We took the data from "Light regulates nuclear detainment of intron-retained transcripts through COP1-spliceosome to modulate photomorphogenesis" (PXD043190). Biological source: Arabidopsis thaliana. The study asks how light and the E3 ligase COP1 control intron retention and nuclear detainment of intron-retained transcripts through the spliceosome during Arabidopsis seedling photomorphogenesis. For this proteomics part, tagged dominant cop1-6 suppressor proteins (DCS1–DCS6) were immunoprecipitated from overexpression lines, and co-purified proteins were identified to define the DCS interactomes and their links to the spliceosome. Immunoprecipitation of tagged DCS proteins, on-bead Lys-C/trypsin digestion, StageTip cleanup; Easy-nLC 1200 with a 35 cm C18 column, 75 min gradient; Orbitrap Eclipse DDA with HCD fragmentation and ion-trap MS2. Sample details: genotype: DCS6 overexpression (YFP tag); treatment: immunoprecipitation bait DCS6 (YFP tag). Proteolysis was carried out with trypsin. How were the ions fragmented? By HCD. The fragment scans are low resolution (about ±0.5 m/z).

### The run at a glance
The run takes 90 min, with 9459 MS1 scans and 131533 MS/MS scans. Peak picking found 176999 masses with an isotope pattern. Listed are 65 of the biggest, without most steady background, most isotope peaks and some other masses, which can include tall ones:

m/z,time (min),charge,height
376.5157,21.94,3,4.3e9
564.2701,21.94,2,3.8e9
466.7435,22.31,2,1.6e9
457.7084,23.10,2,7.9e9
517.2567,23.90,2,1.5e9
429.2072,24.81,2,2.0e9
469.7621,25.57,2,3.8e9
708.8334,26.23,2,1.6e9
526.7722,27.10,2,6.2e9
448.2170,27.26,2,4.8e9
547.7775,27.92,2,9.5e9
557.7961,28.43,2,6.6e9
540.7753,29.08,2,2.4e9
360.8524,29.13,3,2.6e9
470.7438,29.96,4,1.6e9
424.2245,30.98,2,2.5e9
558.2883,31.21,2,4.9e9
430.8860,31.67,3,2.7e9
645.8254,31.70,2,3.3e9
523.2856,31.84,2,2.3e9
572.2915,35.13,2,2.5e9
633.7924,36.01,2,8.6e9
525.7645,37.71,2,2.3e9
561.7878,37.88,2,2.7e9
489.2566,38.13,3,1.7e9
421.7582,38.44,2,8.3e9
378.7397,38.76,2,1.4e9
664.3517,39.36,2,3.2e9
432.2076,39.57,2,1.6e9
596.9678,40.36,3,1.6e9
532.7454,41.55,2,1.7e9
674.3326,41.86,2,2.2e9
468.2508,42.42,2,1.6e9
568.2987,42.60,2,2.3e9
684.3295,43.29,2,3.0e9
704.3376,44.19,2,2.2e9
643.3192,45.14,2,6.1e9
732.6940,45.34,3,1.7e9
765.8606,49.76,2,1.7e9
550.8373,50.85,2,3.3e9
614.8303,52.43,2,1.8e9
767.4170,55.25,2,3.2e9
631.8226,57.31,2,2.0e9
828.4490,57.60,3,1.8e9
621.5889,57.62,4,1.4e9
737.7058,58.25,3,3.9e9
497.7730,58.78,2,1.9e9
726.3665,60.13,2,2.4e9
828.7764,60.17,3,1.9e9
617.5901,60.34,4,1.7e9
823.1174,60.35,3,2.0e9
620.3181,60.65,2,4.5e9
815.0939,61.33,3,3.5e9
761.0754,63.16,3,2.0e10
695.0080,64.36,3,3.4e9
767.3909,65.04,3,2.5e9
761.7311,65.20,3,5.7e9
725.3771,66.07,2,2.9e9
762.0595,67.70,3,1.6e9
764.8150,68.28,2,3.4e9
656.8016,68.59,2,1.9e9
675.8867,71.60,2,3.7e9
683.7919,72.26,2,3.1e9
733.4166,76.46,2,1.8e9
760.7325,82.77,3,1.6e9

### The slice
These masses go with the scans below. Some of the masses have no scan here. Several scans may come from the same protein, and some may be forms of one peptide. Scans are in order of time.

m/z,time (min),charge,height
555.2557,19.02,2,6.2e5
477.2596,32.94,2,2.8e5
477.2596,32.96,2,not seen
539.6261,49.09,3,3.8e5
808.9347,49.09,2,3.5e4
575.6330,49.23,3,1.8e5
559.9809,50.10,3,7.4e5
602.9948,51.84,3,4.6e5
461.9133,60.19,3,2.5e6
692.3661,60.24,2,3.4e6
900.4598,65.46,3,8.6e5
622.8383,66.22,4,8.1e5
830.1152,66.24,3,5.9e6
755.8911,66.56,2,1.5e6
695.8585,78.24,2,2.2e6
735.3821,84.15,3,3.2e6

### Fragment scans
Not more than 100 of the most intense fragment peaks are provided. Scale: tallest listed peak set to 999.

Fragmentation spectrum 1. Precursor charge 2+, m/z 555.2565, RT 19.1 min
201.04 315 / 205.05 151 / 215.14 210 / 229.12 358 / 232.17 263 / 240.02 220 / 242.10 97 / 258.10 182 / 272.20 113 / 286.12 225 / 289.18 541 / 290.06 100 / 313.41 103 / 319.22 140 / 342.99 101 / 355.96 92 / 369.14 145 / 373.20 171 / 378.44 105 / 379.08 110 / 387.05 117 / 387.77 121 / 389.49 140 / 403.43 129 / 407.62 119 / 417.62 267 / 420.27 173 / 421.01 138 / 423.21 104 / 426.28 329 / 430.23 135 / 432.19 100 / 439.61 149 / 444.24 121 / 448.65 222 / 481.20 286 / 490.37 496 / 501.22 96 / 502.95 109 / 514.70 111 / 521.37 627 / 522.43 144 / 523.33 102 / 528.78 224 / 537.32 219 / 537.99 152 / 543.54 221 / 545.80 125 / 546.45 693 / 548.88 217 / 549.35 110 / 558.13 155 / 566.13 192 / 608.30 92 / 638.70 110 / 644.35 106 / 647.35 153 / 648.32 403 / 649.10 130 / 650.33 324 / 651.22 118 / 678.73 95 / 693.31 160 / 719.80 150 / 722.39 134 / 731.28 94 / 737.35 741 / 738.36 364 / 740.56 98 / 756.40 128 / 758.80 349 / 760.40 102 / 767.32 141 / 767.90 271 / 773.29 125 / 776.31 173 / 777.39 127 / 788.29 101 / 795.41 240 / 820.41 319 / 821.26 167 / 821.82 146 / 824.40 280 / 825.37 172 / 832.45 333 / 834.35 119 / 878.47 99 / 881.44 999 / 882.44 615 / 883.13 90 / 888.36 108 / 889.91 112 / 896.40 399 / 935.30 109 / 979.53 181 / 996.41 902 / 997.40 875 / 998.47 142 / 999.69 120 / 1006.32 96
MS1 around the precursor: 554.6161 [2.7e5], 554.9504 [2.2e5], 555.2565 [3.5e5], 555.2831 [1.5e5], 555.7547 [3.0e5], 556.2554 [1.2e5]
Proposed sequence: LDGSSETTSGR
Confidence: 0.99
What each peak is:
* 201.04 = a2
* 215.14 = y2-NH3
* 229.12 = b2
* 232.17 = y2
* 258.10 = a3
* 286.12 = b3
* 319.22 = y3
* 373.20 = b4
* 420.27 = y4
* 521.37 = y5
* 522.43 = y5 13C
* 546.45 = precursor-H2O++
* 650.33 = y6
* 651.22 = y6 13C
* 737.35 = y7
* 738.36 = y7 13C
* 824.40 = y8
* 825.37 = y8 13C
* 878.47 = b9
* 881.44 = y9
* 882.44 = y9 13C
* 996.41 = y10

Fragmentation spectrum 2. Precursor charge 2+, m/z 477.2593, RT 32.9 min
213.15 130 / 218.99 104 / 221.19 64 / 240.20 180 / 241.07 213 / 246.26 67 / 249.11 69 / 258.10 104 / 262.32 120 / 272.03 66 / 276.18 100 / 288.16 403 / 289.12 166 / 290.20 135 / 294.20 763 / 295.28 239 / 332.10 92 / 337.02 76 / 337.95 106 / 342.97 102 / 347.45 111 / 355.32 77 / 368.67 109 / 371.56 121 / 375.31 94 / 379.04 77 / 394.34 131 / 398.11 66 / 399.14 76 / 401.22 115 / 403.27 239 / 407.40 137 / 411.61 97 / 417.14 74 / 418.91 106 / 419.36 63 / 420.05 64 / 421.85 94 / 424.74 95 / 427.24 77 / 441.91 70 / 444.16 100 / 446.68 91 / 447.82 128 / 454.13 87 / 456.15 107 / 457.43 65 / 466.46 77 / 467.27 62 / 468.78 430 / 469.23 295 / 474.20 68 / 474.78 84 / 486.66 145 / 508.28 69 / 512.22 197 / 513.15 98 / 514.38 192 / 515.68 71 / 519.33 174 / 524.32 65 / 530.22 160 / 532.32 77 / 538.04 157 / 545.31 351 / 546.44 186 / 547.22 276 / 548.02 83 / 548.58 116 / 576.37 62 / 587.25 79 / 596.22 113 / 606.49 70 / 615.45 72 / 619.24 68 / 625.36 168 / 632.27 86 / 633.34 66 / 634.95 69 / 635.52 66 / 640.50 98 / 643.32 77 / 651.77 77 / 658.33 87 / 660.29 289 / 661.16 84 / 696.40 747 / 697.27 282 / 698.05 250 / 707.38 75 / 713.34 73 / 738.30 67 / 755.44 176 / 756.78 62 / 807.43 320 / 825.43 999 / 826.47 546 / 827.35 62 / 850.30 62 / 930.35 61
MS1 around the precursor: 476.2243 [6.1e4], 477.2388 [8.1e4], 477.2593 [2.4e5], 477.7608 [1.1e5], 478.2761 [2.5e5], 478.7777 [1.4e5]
Proposed sequence: KEASMLFK
Confidence: 0.99
What each peak is:
* 240.20 = b2-H2O
* 241.07 = b2-NH3
* 258.10 = b2
* 276.18 = y2-H2O
* 294.20 = y2
* 399.14 = b4-NH3
* 407.40 = y3
* 530.22 = b5-NH3
* 547.22 = b5
* 548.02 = b5 13C
* 625.36 = y5
* 643.32 = b6-NH3
* 660.29 = b6
* 661.16 = b6 13C
* 696.40 = y6
* 697.27 = y6 13C
* 807.43 = b7
* 825.43 = y7
* 826.47 = y7 13C

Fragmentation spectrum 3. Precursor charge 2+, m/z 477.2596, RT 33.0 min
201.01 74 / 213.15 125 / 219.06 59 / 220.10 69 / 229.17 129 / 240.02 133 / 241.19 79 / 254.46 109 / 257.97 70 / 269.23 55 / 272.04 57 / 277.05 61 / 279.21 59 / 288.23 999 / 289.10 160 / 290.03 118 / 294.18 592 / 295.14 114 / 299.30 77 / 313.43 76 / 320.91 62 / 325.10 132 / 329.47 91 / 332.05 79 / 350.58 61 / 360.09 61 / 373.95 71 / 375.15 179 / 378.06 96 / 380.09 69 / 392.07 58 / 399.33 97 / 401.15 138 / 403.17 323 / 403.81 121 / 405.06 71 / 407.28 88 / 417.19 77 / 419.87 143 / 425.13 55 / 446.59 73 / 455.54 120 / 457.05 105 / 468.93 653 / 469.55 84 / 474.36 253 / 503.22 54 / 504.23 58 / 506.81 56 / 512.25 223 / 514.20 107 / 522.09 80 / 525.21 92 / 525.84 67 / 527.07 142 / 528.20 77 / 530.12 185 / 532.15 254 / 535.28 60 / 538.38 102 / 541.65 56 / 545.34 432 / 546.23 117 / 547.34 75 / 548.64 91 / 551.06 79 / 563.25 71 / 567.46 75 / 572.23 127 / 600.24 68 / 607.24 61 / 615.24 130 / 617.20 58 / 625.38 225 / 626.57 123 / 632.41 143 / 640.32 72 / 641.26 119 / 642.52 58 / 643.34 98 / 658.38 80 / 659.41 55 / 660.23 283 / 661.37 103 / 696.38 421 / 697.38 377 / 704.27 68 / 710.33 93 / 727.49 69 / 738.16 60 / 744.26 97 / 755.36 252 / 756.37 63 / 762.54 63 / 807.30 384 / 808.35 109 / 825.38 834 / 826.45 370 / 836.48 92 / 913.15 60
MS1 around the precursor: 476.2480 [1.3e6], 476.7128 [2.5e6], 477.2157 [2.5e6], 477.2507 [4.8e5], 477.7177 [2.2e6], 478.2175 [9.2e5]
Same precursor as scan 2 and at about the same time. Recurring here: that scan's b6, b7, y2, y3, y5, y6 and y7.
Proposed sequence: KEASMLFK
Confidence: 0.99
What each peak is:
* 240.02 = b2-H2O
* 294.18 = y2
* 407.28 = y3
* 538.38 = y4
* 607.24 = y5-H2O
* 625.38 = y5
* 626.57 = y5 13C
* 643.34 = b6-NH3
* 660.23 = b6
* 661.37 = b6 13C
* 696.38 = y6
* 807.30 = b7
* 825.38 = y7
* 826.45 = y7 13C

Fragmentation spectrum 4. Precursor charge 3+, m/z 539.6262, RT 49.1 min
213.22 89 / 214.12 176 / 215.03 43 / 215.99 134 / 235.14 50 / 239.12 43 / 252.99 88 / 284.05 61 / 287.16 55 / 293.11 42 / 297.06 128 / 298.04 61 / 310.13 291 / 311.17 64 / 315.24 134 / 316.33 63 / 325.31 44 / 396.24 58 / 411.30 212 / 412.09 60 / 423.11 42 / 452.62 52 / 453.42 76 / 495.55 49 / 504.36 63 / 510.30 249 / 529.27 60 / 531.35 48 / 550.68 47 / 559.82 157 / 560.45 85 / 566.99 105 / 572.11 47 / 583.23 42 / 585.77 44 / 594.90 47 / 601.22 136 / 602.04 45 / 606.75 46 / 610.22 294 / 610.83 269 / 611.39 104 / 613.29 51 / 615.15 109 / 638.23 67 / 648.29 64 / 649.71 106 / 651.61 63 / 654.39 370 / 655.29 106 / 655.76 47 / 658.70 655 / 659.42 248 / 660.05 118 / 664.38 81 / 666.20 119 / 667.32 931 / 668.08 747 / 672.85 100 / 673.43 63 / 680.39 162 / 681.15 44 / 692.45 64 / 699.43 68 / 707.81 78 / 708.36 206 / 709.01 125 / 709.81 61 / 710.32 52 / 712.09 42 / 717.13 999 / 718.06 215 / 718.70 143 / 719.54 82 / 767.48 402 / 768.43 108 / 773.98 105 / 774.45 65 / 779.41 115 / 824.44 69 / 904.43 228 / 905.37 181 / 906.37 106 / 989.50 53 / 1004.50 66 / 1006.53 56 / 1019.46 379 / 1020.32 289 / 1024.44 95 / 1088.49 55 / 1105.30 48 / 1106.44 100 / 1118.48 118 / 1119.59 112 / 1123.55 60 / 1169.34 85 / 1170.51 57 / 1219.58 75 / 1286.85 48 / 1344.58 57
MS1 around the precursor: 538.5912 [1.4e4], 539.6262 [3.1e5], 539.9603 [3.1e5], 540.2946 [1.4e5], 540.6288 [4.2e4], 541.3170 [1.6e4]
Proposed sequence: ALVNTVDHLGSVTYK
Confidence: 0.99
What each peak is:
* 293.11 = y2-NH3
* 310.13 = y2
* 411.30 = y3
* 510.30 = y4
* 559.82 = y10++
* 610.22 = y11++
* 654.39 = y6 or b13++
* 667.32 = y12++
* 717.13 = y13++
* 767.48 = y7
* 768.43 = y7 13C
* 904.43 = y8
* 1019.46 = y9
* 1020.32 = y9 13C
* 1118.48 = y10
* 1219.58 = y11

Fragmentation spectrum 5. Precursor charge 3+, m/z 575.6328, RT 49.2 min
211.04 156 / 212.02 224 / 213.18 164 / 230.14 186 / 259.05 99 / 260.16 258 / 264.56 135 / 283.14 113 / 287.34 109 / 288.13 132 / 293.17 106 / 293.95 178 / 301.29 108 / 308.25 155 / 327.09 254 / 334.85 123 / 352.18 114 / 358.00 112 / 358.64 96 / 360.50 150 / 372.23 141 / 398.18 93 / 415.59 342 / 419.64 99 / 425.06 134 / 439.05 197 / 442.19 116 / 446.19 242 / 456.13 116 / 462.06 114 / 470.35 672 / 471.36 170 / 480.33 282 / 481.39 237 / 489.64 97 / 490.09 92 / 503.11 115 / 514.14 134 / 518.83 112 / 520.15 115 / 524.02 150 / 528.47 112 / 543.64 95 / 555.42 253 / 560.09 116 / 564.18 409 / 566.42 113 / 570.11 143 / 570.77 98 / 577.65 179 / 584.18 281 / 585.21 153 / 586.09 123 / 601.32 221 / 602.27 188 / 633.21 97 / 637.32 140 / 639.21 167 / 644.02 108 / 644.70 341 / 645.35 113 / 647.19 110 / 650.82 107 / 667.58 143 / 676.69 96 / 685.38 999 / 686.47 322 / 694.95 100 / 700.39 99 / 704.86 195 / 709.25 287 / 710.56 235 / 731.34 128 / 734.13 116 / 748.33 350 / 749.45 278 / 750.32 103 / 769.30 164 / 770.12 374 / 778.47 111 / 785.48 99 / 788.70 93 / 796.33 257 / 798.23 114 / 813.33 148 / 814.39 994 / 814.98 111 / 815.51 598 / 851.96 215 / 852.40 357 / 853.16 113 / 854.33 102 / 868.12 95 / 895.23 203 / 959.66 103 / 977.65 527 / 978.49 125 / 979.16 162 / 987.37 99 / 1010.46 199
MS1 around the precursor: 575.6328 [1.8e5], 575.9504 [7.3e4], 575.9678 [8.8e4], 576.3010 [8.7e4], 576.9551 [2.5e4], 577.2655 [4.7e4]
Proposed sequence: TKQDQFYETNPLLK
Confidence: 0.99
What each peak is:
* 230.14 = b2
* 260.16 = y2
* 301.29 = b5++
* 456.13 = b4-NH3 or b7++
* 470.35 = y4
* 471.36 = y4 13C
* 601.32 = b5
* 685.38 = y6
* 686.47 = y6 13C
* 731.34 = b6-NH3
* 748.33 = b6 or y12++
* 814.39 = y7
* 977.65 = y8
* 978.49 = y8 13C

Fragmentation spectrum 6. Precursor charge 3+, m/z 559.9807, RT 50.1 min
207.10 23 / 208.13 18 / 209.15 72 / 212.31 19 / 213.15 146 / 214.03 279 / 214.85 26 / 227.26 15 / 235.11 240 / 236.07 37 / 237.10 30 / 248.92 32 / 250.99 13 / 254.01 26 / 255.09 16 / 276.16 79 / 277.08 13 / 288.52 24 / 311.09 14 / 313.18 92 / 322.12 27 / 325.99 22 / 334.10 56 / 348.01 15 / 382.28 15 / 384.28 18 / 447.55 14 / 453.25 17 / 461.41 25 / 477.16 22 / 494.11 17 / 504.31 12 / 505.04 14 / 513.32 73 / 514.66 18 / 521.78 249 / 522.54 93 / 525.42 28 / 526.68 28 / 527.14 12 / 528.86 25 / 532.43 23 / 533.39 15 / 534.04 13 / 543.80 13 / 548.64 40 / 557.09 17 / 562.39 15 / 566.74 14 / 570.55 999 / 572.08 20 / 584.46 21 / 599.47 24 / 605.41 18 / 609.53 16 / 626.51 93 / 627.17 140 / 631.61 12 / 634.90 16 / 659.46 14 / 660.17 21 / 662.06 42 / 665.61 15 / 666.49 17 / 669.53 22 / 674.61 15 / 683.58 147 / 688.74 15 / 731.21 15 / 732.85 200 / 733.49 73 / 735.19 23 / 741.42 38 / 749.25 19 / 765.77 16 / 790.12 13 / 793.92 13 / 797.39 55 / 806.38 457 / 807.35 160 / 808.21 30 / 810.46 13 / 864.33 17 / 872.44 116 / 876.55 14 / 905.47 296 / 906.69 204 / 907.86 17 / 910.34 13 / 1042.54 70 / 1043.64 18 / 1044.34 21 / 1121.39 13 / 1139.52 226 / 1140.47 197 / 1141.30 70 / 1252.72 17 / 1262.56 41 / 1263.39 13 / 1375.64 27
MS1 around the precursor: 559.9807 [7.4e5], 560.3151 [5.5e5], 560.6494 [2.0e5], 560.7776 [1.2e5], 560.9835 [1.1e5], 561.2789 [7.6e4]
Proposed sequence: NVVLLPHVGSGTVETR
Confidence: 0.99
What each peak is:
* 214.03 = b2
* 276.16 = y2
* 313.18 = b3
* 521.78 = y10++
* 570.55 = y11++
* 627.17 = y12++
* 683.58 = y13++
* 732.85 = y14++
* 806.38 = y8
* 807.35 = y8 13C
* 872.44 = b8
* 905.47 = y9
* 1042.54 = y10
* 1043.64 = y10 13C
* 1139.52 = y11
* 1140.47 = y11 13C

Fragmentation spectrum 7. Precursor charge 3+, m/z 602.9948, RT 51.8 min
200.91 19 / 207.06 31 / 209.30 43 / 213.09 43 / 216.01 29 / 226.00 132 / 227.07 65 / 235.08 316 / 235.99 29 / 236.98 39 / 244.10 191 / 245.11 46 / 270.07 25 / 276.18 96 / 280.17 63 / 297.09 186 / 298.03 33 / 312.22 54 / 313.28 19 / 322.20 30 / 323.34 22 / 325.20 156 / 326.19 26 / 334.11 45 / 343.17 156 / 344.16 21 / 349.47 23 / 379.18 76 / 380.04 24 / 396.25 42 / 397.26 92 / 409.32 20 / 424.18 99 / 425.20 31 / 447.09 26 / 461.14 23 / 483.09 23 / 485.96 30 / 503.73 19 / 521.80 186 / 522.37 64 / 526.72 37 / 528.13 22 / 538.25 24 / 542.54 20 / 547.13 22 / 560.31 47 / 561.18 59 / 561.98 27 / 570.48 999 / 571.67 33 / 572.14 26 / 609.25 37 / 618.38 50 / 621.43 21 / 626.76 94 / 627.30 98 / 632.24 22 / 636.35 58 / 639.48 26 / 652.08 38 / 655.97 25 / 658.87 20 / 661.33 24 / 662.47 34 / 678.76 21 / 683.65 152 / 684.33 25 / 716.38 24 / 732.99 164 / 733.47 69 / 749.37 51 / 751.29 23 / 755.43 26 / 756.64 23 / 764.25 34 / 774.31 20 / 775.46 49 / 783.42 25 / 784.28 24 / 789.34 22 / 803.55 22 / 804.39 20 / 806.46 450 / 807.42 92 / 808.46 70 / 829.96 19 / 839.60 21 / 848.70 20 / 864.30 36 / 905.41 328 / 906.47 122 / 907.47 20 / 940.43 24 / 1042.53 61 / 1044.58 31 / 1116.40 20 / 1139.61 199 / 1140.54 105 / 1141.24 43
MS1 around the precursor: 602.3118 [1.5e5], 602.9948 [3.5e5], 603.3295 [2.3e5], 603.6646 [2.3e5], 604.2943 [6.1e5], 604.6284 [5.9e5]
Compared with scan 6, this peptide measures about 129.04 Da heavier. Shared peaks include that scan's y9, y10, y10++, y11, y11++, y12++, y13++ and y14++. Moved by the same mass: that scan's b2 to 343.17 (b3 here).
Proposed sequence: ENVVLLPHVGSGTVETR
Confidence: 0.99
What each peak is:
* 226.00 = b2-H2O
* 244.10 = b2
* 276.18 = y2
* 325.20 = b3-H2O
* 343.17 = b3
* 424.18 = b4-H2O
* 521.80 = y10++
* 538.25 = b5-NH3
* 570.48 = y11++
* 627.30 = y12++
* 683.65 = y13++
* 732.99 = y14++
* 749.37 = y7
* 806.46 = y8
* 807.42 = y8 13C
* 839.60 = y16++
* 905.41 = y9
* 906.47 = y9 13C
* 1042.53 = y10
* 1139.61 = y11
* 1140.54 = y11 13C

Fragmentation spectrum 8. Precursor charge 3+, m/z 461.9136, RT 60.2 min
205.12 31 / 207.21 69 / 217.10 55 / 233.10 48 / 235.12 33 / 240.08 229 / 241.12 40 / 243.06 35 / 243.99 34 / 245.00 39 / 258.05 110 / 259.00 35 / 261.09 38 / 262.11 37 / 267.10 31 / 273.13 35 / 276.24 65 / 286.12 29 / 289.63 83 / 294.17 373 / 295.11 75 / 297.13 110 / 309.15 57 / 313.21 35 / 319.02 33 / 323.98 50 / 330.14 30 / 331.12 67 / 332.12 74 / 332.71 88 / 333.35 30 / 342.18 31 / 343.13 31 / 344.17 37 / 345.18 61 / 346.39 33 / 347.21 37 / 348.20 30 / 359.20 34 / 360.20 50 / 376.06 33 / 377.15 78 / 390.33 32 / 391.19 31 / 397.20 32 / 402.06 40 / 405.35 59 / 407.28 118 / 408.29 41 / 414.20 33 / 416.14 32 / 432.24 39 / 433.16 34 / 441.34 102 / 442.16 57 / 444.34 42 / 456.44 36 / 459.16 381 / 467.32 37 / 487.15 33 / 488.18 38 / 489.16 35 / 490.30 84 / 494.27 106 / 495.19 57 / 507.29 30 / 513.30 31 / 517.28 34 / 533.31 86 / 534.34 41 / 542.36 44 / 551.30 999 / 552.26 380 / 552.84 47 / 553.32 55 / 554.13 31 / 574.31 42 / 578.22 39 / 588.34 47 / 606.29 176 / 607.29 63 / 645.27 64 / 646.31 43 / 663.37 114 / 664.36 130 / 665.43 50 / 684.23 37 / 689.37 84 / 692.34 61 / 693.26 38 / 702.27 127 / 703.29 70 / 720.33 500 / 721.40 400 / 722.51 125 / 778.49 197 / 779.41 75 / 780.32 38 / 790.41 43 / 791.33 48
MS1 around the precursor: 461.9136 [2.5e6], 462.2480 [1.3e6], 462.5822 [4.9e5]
Proposed sequence: KSEGGFGGLGSLFK
Confidence: 0.99
What each peak is:
* 294.17 = y2
* 345.18 = b3
* 407.28 = y3
* 408.29 = y3 13C
* 459.16 = b5
* 494.27 = y4
* 533.31 = y5-H2O
* 534.34 = y5-H2O 13C
* 551.30 = y5
* 552.26 = y5 13C
* 606.29 = b6
* 607.29 = b6 13C
* 663.37 = b7
* 664.36 = y6
* 665.43 = y6 13C
* 702.27 = b8-H2O
* 720.33 = b8
* 778.49 = y8
* 779.41 = y8 13C

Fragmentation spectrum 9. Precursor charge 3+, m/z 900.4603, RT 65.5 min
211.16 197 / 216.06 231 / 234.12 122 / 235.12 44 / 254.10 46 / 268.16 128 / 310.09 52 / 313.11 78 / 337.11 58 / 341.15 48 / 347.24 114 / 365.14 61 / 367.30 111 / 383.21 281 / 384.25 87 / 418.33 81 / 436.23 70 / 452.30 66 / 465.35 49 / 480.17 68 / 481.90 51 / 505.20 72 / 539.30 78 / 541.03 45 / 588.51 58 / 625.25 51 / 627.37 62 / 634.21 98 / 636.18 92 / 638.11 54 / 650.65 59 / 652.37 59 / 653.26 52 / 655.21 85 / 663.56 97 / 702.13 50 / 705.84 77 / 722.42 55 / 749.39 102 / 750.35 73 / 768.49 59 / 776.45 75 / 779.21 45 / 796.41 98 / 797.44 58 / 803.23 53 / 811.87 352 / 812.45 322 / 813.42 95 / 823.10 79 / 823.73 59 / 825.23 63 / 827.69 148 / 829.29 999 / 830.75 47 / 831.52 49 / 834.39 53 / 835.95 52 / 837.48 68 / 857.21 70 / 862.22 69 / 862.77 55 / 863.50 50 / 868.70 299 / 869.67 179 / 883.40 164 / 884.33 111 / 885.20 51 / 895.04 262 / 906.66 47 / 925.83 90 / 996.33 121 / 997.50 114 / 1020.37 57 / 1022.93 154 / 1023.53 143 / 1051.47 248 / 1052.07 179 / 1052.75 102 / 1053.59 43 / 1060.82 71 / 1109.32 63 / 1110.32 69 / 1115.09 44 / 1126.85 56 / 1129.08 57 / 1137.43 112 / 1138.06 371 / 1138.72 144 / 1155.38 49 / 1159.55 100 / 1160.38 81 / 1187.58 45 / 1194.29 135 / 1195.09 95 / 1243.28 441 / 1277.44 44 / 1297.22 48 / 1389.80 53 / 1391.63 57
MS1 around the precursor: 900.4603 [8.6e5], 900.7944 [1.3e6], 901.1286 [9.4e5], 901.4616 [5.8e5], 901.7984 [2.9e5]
Proposed sequence: no peptide assigned

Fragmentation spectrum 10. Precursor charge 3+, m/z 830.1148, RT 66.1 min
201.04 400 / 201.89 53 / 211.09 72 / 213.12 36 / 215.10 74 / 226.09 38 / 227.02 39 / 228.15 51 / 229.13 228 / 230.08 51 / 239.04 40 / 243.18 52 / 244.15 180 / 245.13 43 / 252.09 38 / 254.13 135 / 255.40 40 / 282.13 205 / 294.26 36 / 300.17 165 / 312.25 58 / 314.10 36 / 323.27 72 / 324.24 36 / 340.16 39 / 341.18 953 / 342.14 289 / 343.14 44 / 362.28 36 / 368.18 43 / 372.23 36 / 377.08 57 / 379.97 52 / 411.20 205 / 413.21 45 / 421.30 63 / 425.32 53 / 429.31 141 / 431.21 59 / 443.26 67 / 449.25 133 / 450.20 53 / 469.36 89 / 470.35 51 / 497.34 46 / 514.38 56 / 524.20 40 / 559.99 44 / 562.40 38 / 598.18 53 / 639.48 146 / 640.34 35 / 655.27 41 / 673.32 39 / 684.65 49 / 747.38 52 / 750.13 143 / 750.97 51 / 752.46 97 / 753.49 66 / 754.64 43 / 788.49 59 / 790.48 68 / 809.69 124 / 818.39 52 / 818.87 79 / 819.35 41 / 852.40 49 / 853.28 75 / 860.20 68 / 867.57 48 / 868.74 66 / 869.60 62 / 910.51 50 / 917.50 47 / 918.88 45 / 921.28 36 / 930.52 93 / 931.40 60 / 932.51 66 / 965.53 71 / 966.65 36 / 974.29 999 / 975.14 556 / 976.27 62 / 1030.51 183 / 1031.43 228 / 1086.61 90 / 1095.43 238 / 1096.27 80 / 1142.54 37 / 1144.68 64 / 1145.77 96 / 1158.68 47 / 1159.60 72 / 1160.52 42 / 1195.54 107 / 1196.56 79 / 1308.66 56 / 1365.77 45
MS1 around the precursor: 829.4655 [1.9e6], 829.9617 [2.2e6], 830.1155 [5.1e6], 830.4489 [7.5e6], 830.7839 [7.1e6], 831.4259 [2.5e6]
Proposed sequence: EAVELPLTHPELYEDIGIKPPK
Confidence: 0.99
What each peak is:
* 201.04 = b2
* 244.15 = y2
* 282.13 = b3-H2O
* 300.17 = b3
* 341.18 = y3
* 411.20 = b4-H2O
* 429.31 = b4
* 469.36 = y4
* 639.48 = y6
* 640.34 = y6 13C
* 750.13 = y13++
* 752.46 = y7 or b7
* 809.69 = y14-H2O++
* 867.57 = y8
* 974.29 = y17++
* 1030.51 = y18++
* 1095.43 = y19++
* 1144.68 = y20++
* 1159.60 = y10
* 1160.52 = y10 13C

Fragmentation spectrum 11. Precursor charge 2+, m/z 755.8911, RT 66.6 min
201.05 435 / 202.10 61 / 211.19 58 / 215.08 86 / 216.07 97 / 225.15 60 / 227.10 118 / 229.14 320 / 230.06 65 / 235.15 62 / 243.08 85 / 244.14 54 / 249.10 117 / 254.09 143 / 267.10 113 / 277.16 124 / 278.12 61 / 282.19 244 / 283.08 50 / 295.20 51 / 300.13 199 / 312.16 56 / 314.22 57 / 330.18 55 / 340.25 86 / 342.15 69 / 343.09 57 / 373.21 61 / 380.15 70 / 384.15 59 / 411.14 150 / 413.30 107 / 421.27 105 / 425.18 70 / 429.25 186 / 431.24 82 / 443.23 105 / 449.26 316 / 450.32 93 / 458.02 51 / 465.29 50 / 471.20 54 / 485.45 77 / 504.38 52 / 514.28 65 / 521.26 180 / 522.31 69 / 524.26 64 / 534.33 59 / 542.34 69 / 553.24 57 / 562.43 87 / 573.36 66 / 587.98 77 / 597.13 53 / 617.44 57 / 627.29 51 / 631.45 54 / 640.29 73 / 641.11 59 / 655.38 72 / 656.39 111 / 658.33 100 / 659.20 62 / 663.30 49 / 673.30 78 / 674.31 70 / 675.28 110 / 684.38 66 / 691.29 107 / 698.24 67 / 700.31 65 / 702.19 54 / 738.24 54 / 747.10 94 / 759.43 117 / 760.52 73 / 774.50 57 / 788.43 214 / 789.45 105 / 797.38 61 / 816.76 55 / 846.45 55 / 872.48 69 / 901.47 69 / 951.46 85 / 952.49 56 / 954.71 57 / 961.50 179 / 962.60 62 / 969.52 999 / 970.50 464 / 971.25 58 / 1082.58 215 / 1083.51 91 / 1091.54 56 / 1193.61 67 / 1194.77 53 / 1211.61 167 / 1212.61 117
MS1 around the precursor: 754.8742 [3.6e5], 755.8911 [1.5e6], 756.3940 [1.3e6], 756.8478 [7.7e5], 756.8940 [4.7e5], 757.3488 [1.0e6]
Compared with scan 10, the neutral mass is about 977.55 Da lighter. Shared peaks include that scan's b2, b3 and b4.
Proposed sequence: EAVELPLTHPELY
Confidence: 0.99
What each peak is:
* 201.05 = b2
* 277.16 = y2-H2O
* 282.19 = b3-H2O
* 295.20 = y2
* 300.13 = b3
* 380.15 = y6++
* 411.14 = b4-H2O
* 429.25 = b4
* 514.28 = a5
* 521.26 = y4
* 522.31 = y4 13C
* 524.26 = b5-H2O
* 542.34 = b5
* 640.29 = y5-H2O
* 658.33 = y5
* 691.29 = y12++
* 747.10 = precursor-H2O++
* 759.43 = y6
* 760.52 = y6 13C
* 872.48 = y7
* 951.46 = y8-H2O
* 952.49 = y8-H2O 13C
* 969.52 = y8
* 970.50 = y8 13C
* 1082.58 = y9
* 1083.51 = y9 13C
* 1193.61 = y10-H2O
* 1194.77 = y10-H2O 13C
* 1211.61 = y10
* 1212.61 = y10 13C

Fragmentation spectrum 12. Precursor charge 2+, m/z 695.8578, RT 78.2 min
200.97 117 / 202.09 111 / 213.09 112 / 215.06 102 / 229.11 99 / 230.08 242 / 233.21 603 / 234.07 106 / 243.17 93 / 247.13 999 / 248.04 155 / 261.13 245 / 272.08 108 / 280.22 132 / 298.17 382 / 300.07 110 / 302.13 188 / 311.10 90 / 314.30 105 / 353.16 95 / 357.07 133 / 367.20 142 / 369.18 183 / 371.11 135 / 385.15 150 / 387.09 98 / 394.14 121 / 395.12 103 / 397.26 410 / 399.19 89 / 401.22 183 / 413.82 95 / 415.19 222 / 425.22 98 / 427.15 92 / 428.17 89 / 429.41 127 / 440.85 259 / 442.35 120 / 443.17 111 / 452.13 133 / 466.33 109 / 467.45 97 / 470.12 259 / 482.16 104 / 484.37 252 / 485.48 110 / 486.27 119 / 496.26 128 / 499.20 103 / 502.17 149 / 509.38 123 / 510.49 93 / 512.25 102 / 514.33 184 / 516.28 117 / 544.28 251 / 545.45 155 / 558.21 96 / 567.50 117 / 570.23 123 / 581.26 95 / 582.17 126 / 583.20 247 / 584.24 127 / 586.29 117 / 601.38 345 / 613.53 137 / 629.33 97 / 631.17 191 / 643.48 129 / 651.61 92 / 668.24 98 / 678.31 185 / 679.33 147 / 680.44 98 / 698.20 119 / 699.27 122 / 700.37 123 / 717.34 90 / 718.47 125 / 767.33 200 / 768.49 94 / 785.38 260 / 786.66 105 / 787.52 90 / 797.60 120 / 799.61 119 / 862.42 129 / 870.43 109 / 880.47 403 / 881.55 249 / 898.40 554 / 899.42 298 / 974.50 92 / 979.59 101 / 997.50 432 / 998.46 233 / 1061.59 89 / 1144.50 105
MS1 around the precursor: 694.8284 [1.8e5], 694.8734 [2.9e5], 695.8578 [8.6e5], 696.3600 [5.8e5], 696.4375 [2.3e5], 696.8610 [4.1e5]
Proposed sequence: VADDLSPSIVFID
Confidence: 0.99
What each peak is:
* 229.11 = y2-H2O
* 247.13 = y2
* 394.14 = y3
* 401.22 = b4
* 486.27 = a5
* 496.26 = b5-H2O
* 514.33 = b5
* 601.38 = b6
* 767.33 = b8-H2O
* 768.49 = b8-H2O 13C
* 785.38 = b8
* 880.47 = b9-H2O
* 881.55 = b9-H2O 13C
* 898.40 = b9
* 899.42 = b9 13C
* 997.50 = b10
* 998.46 = b10 13C
* 1144.50 = b11

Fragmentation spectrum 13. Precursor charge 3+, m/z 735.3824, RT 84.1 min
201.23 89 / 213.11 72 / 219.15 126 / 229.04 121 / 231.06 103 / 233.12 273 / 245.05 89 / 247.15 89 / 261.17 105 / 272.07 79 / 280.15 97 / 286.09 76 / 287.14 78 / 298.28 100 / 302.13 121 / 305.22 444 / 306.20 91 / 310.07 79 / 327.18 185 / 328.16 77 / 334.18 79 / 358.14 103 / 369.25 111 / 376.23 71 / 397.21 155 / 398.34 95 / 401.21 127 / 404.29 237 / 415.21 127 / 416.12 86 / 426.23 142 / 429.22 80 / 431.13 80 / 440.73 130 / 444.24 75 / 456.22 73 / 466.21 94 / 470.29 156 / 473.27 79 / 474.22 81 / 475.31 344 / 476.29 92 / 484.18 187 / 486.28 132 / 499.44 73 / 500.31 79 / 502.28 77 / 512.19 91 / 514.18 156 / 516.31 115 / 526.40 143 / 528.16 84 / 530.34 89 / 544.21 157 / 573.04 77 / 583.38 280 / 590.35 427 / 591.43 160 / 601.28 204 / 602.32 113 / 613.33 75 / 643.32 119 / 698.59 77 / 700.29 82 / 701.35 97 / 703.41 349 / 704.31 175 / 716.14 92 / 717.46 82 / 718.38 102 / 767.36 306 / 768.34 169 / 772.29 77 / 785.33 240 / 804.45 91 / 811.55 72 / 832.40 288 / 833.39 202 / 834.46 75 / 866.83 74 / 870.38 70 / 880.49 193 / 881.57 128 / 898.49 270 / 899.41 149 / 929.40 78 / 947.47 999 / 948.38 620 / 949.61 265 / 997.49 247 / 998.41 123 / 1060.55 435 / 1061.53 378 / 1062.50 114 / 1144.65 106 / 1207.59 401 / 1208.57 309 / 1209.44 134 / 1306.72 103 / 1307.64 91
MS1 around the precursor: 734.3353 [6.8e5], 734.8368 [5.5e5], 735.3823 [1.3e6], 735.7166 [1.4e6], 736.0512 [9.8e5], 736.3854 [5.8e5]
Relative to scan 12, this peptide measures about 813.42 Da heavier. Shared peaks include scan 12's b4, b5, b6, b8, b9, b10 and b11. Moved by the same mass: that scan's y2 to 1060.55 (y10 here), y3 to 1207.59 (y11 here).
Proposed sequence: VADDLSPSIVFIDEIDAVGTK
Confidence: 0.99
What each peak is:
* 286.09 = b3
* 287.14 = y3-H2O
* 305.22 = y3
* 401.21 = b4
* 404.29 = y4
* 474.22 = y9++
* 475.31 = y5
* 476.29 = y5 13C
* 486.28 = a5
* 499.44 = b10++
* 514.18 = b5
* 573.04 = b11++
* 590.35 = y6
* 591.43 = y6 13C
* 601.28 = b6
* 703.41 = y7
* 704.31 = y7 13C
* 767.36 = b8-H2O
* 768.34 = b8-H2O 13C
* 785.33 = b8
* 832.40 = y8
* 870.38 = a9
* 880.49 = b9-H2O
* 881.57 = b9-H2O 13C
* 898.49 = b9
* 899.41 = b9 13C
* 929.40 = y9-H2O
* 947.47 = y9
* 948.38 = y9 13C
* 997.49 = b10
* 998.41 = b10 13C
* 1060.55 = y10
* 1144.65 = b11
* 1207.59 = y11
* 1208.57 = y11 13C
* 1306.72 = y12
* 1307.64 = y12 13C

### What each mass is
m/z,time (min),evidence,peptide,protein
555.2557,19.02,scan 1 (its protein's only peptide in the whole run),LDGSSETTSGR,Uncharacterized protein At3g62650; F26K9_80 (Q9LZK0) (rests on one peptide)
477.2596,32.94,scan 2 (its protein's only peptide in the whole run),KEASMLFK,MPP10 (rests on one peptide)
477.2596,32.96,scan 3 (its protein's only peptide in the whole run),KEASMLFK,MPP10 (rests on one peptide)
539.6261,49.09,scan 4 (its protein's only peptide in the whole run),ALVNTVDHLGSVTYK,ABIL2 (or a close relative) (rests on one peptide)
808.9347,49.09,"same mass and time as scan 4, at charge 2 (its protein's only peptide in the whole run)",ALVNTVDHLGSVTYK,ABIL2 (or a close relative) (rests on one peptide)
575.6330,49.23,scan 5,TKQDQFYETNPLLK,F13I12.120
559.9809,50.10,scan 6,NVVLLPHVGSGTVETR,HPR2
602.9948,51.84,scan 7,ENVVLLPHVGSGTVETR,HPR2
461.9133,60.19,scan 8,KSEGGFGGLGSLFK,F13I12.120
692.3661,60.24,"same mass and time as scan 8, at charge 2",KSEGGFGGLGSLFK,F13I12.120
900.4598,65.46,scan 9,no label,-
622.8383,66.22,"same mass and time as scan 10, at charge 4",EAVELPLTHPELYEDIGIKPPK,RPT2A (or a close relative)
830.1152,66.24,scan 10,EAVELPLTHPELYEDIGIKPPK,RPT2A (or a close relative)
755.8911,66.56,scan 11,EAVELPLTHPELY,RPT2A (or a close relative)
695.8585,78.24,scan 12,VADDLSPSIVFID,RPT2A (or a close relative)
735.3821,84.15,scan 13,VADDLSPSIVFIDEIDAVGTK,RPT2A (or a close relative)

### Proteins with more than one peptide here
- Scans 5 and 8: 2 peptides of Thylakoid soluble phosphoprotein (F13I12.120, Q9SD66). These scans cover residues 43-56 and 86-99 of its 100 residues.
- Scans 6 and 7: 2 peptides of Glyoxylate/hydroxypyruvate reductase A HPR2 (HPR2, Q9CA90). These scans cover residues 272-288 of its 313 residues.
- Scans 10, 11, 12 and 13: 4 peptides of 26S proteasome regulatory subunit 4 homolog A (RPT2A, Q9SZD4). These scans cover residues 202-223 and 276-296 of its 443 residues. Each could also come from a close relative.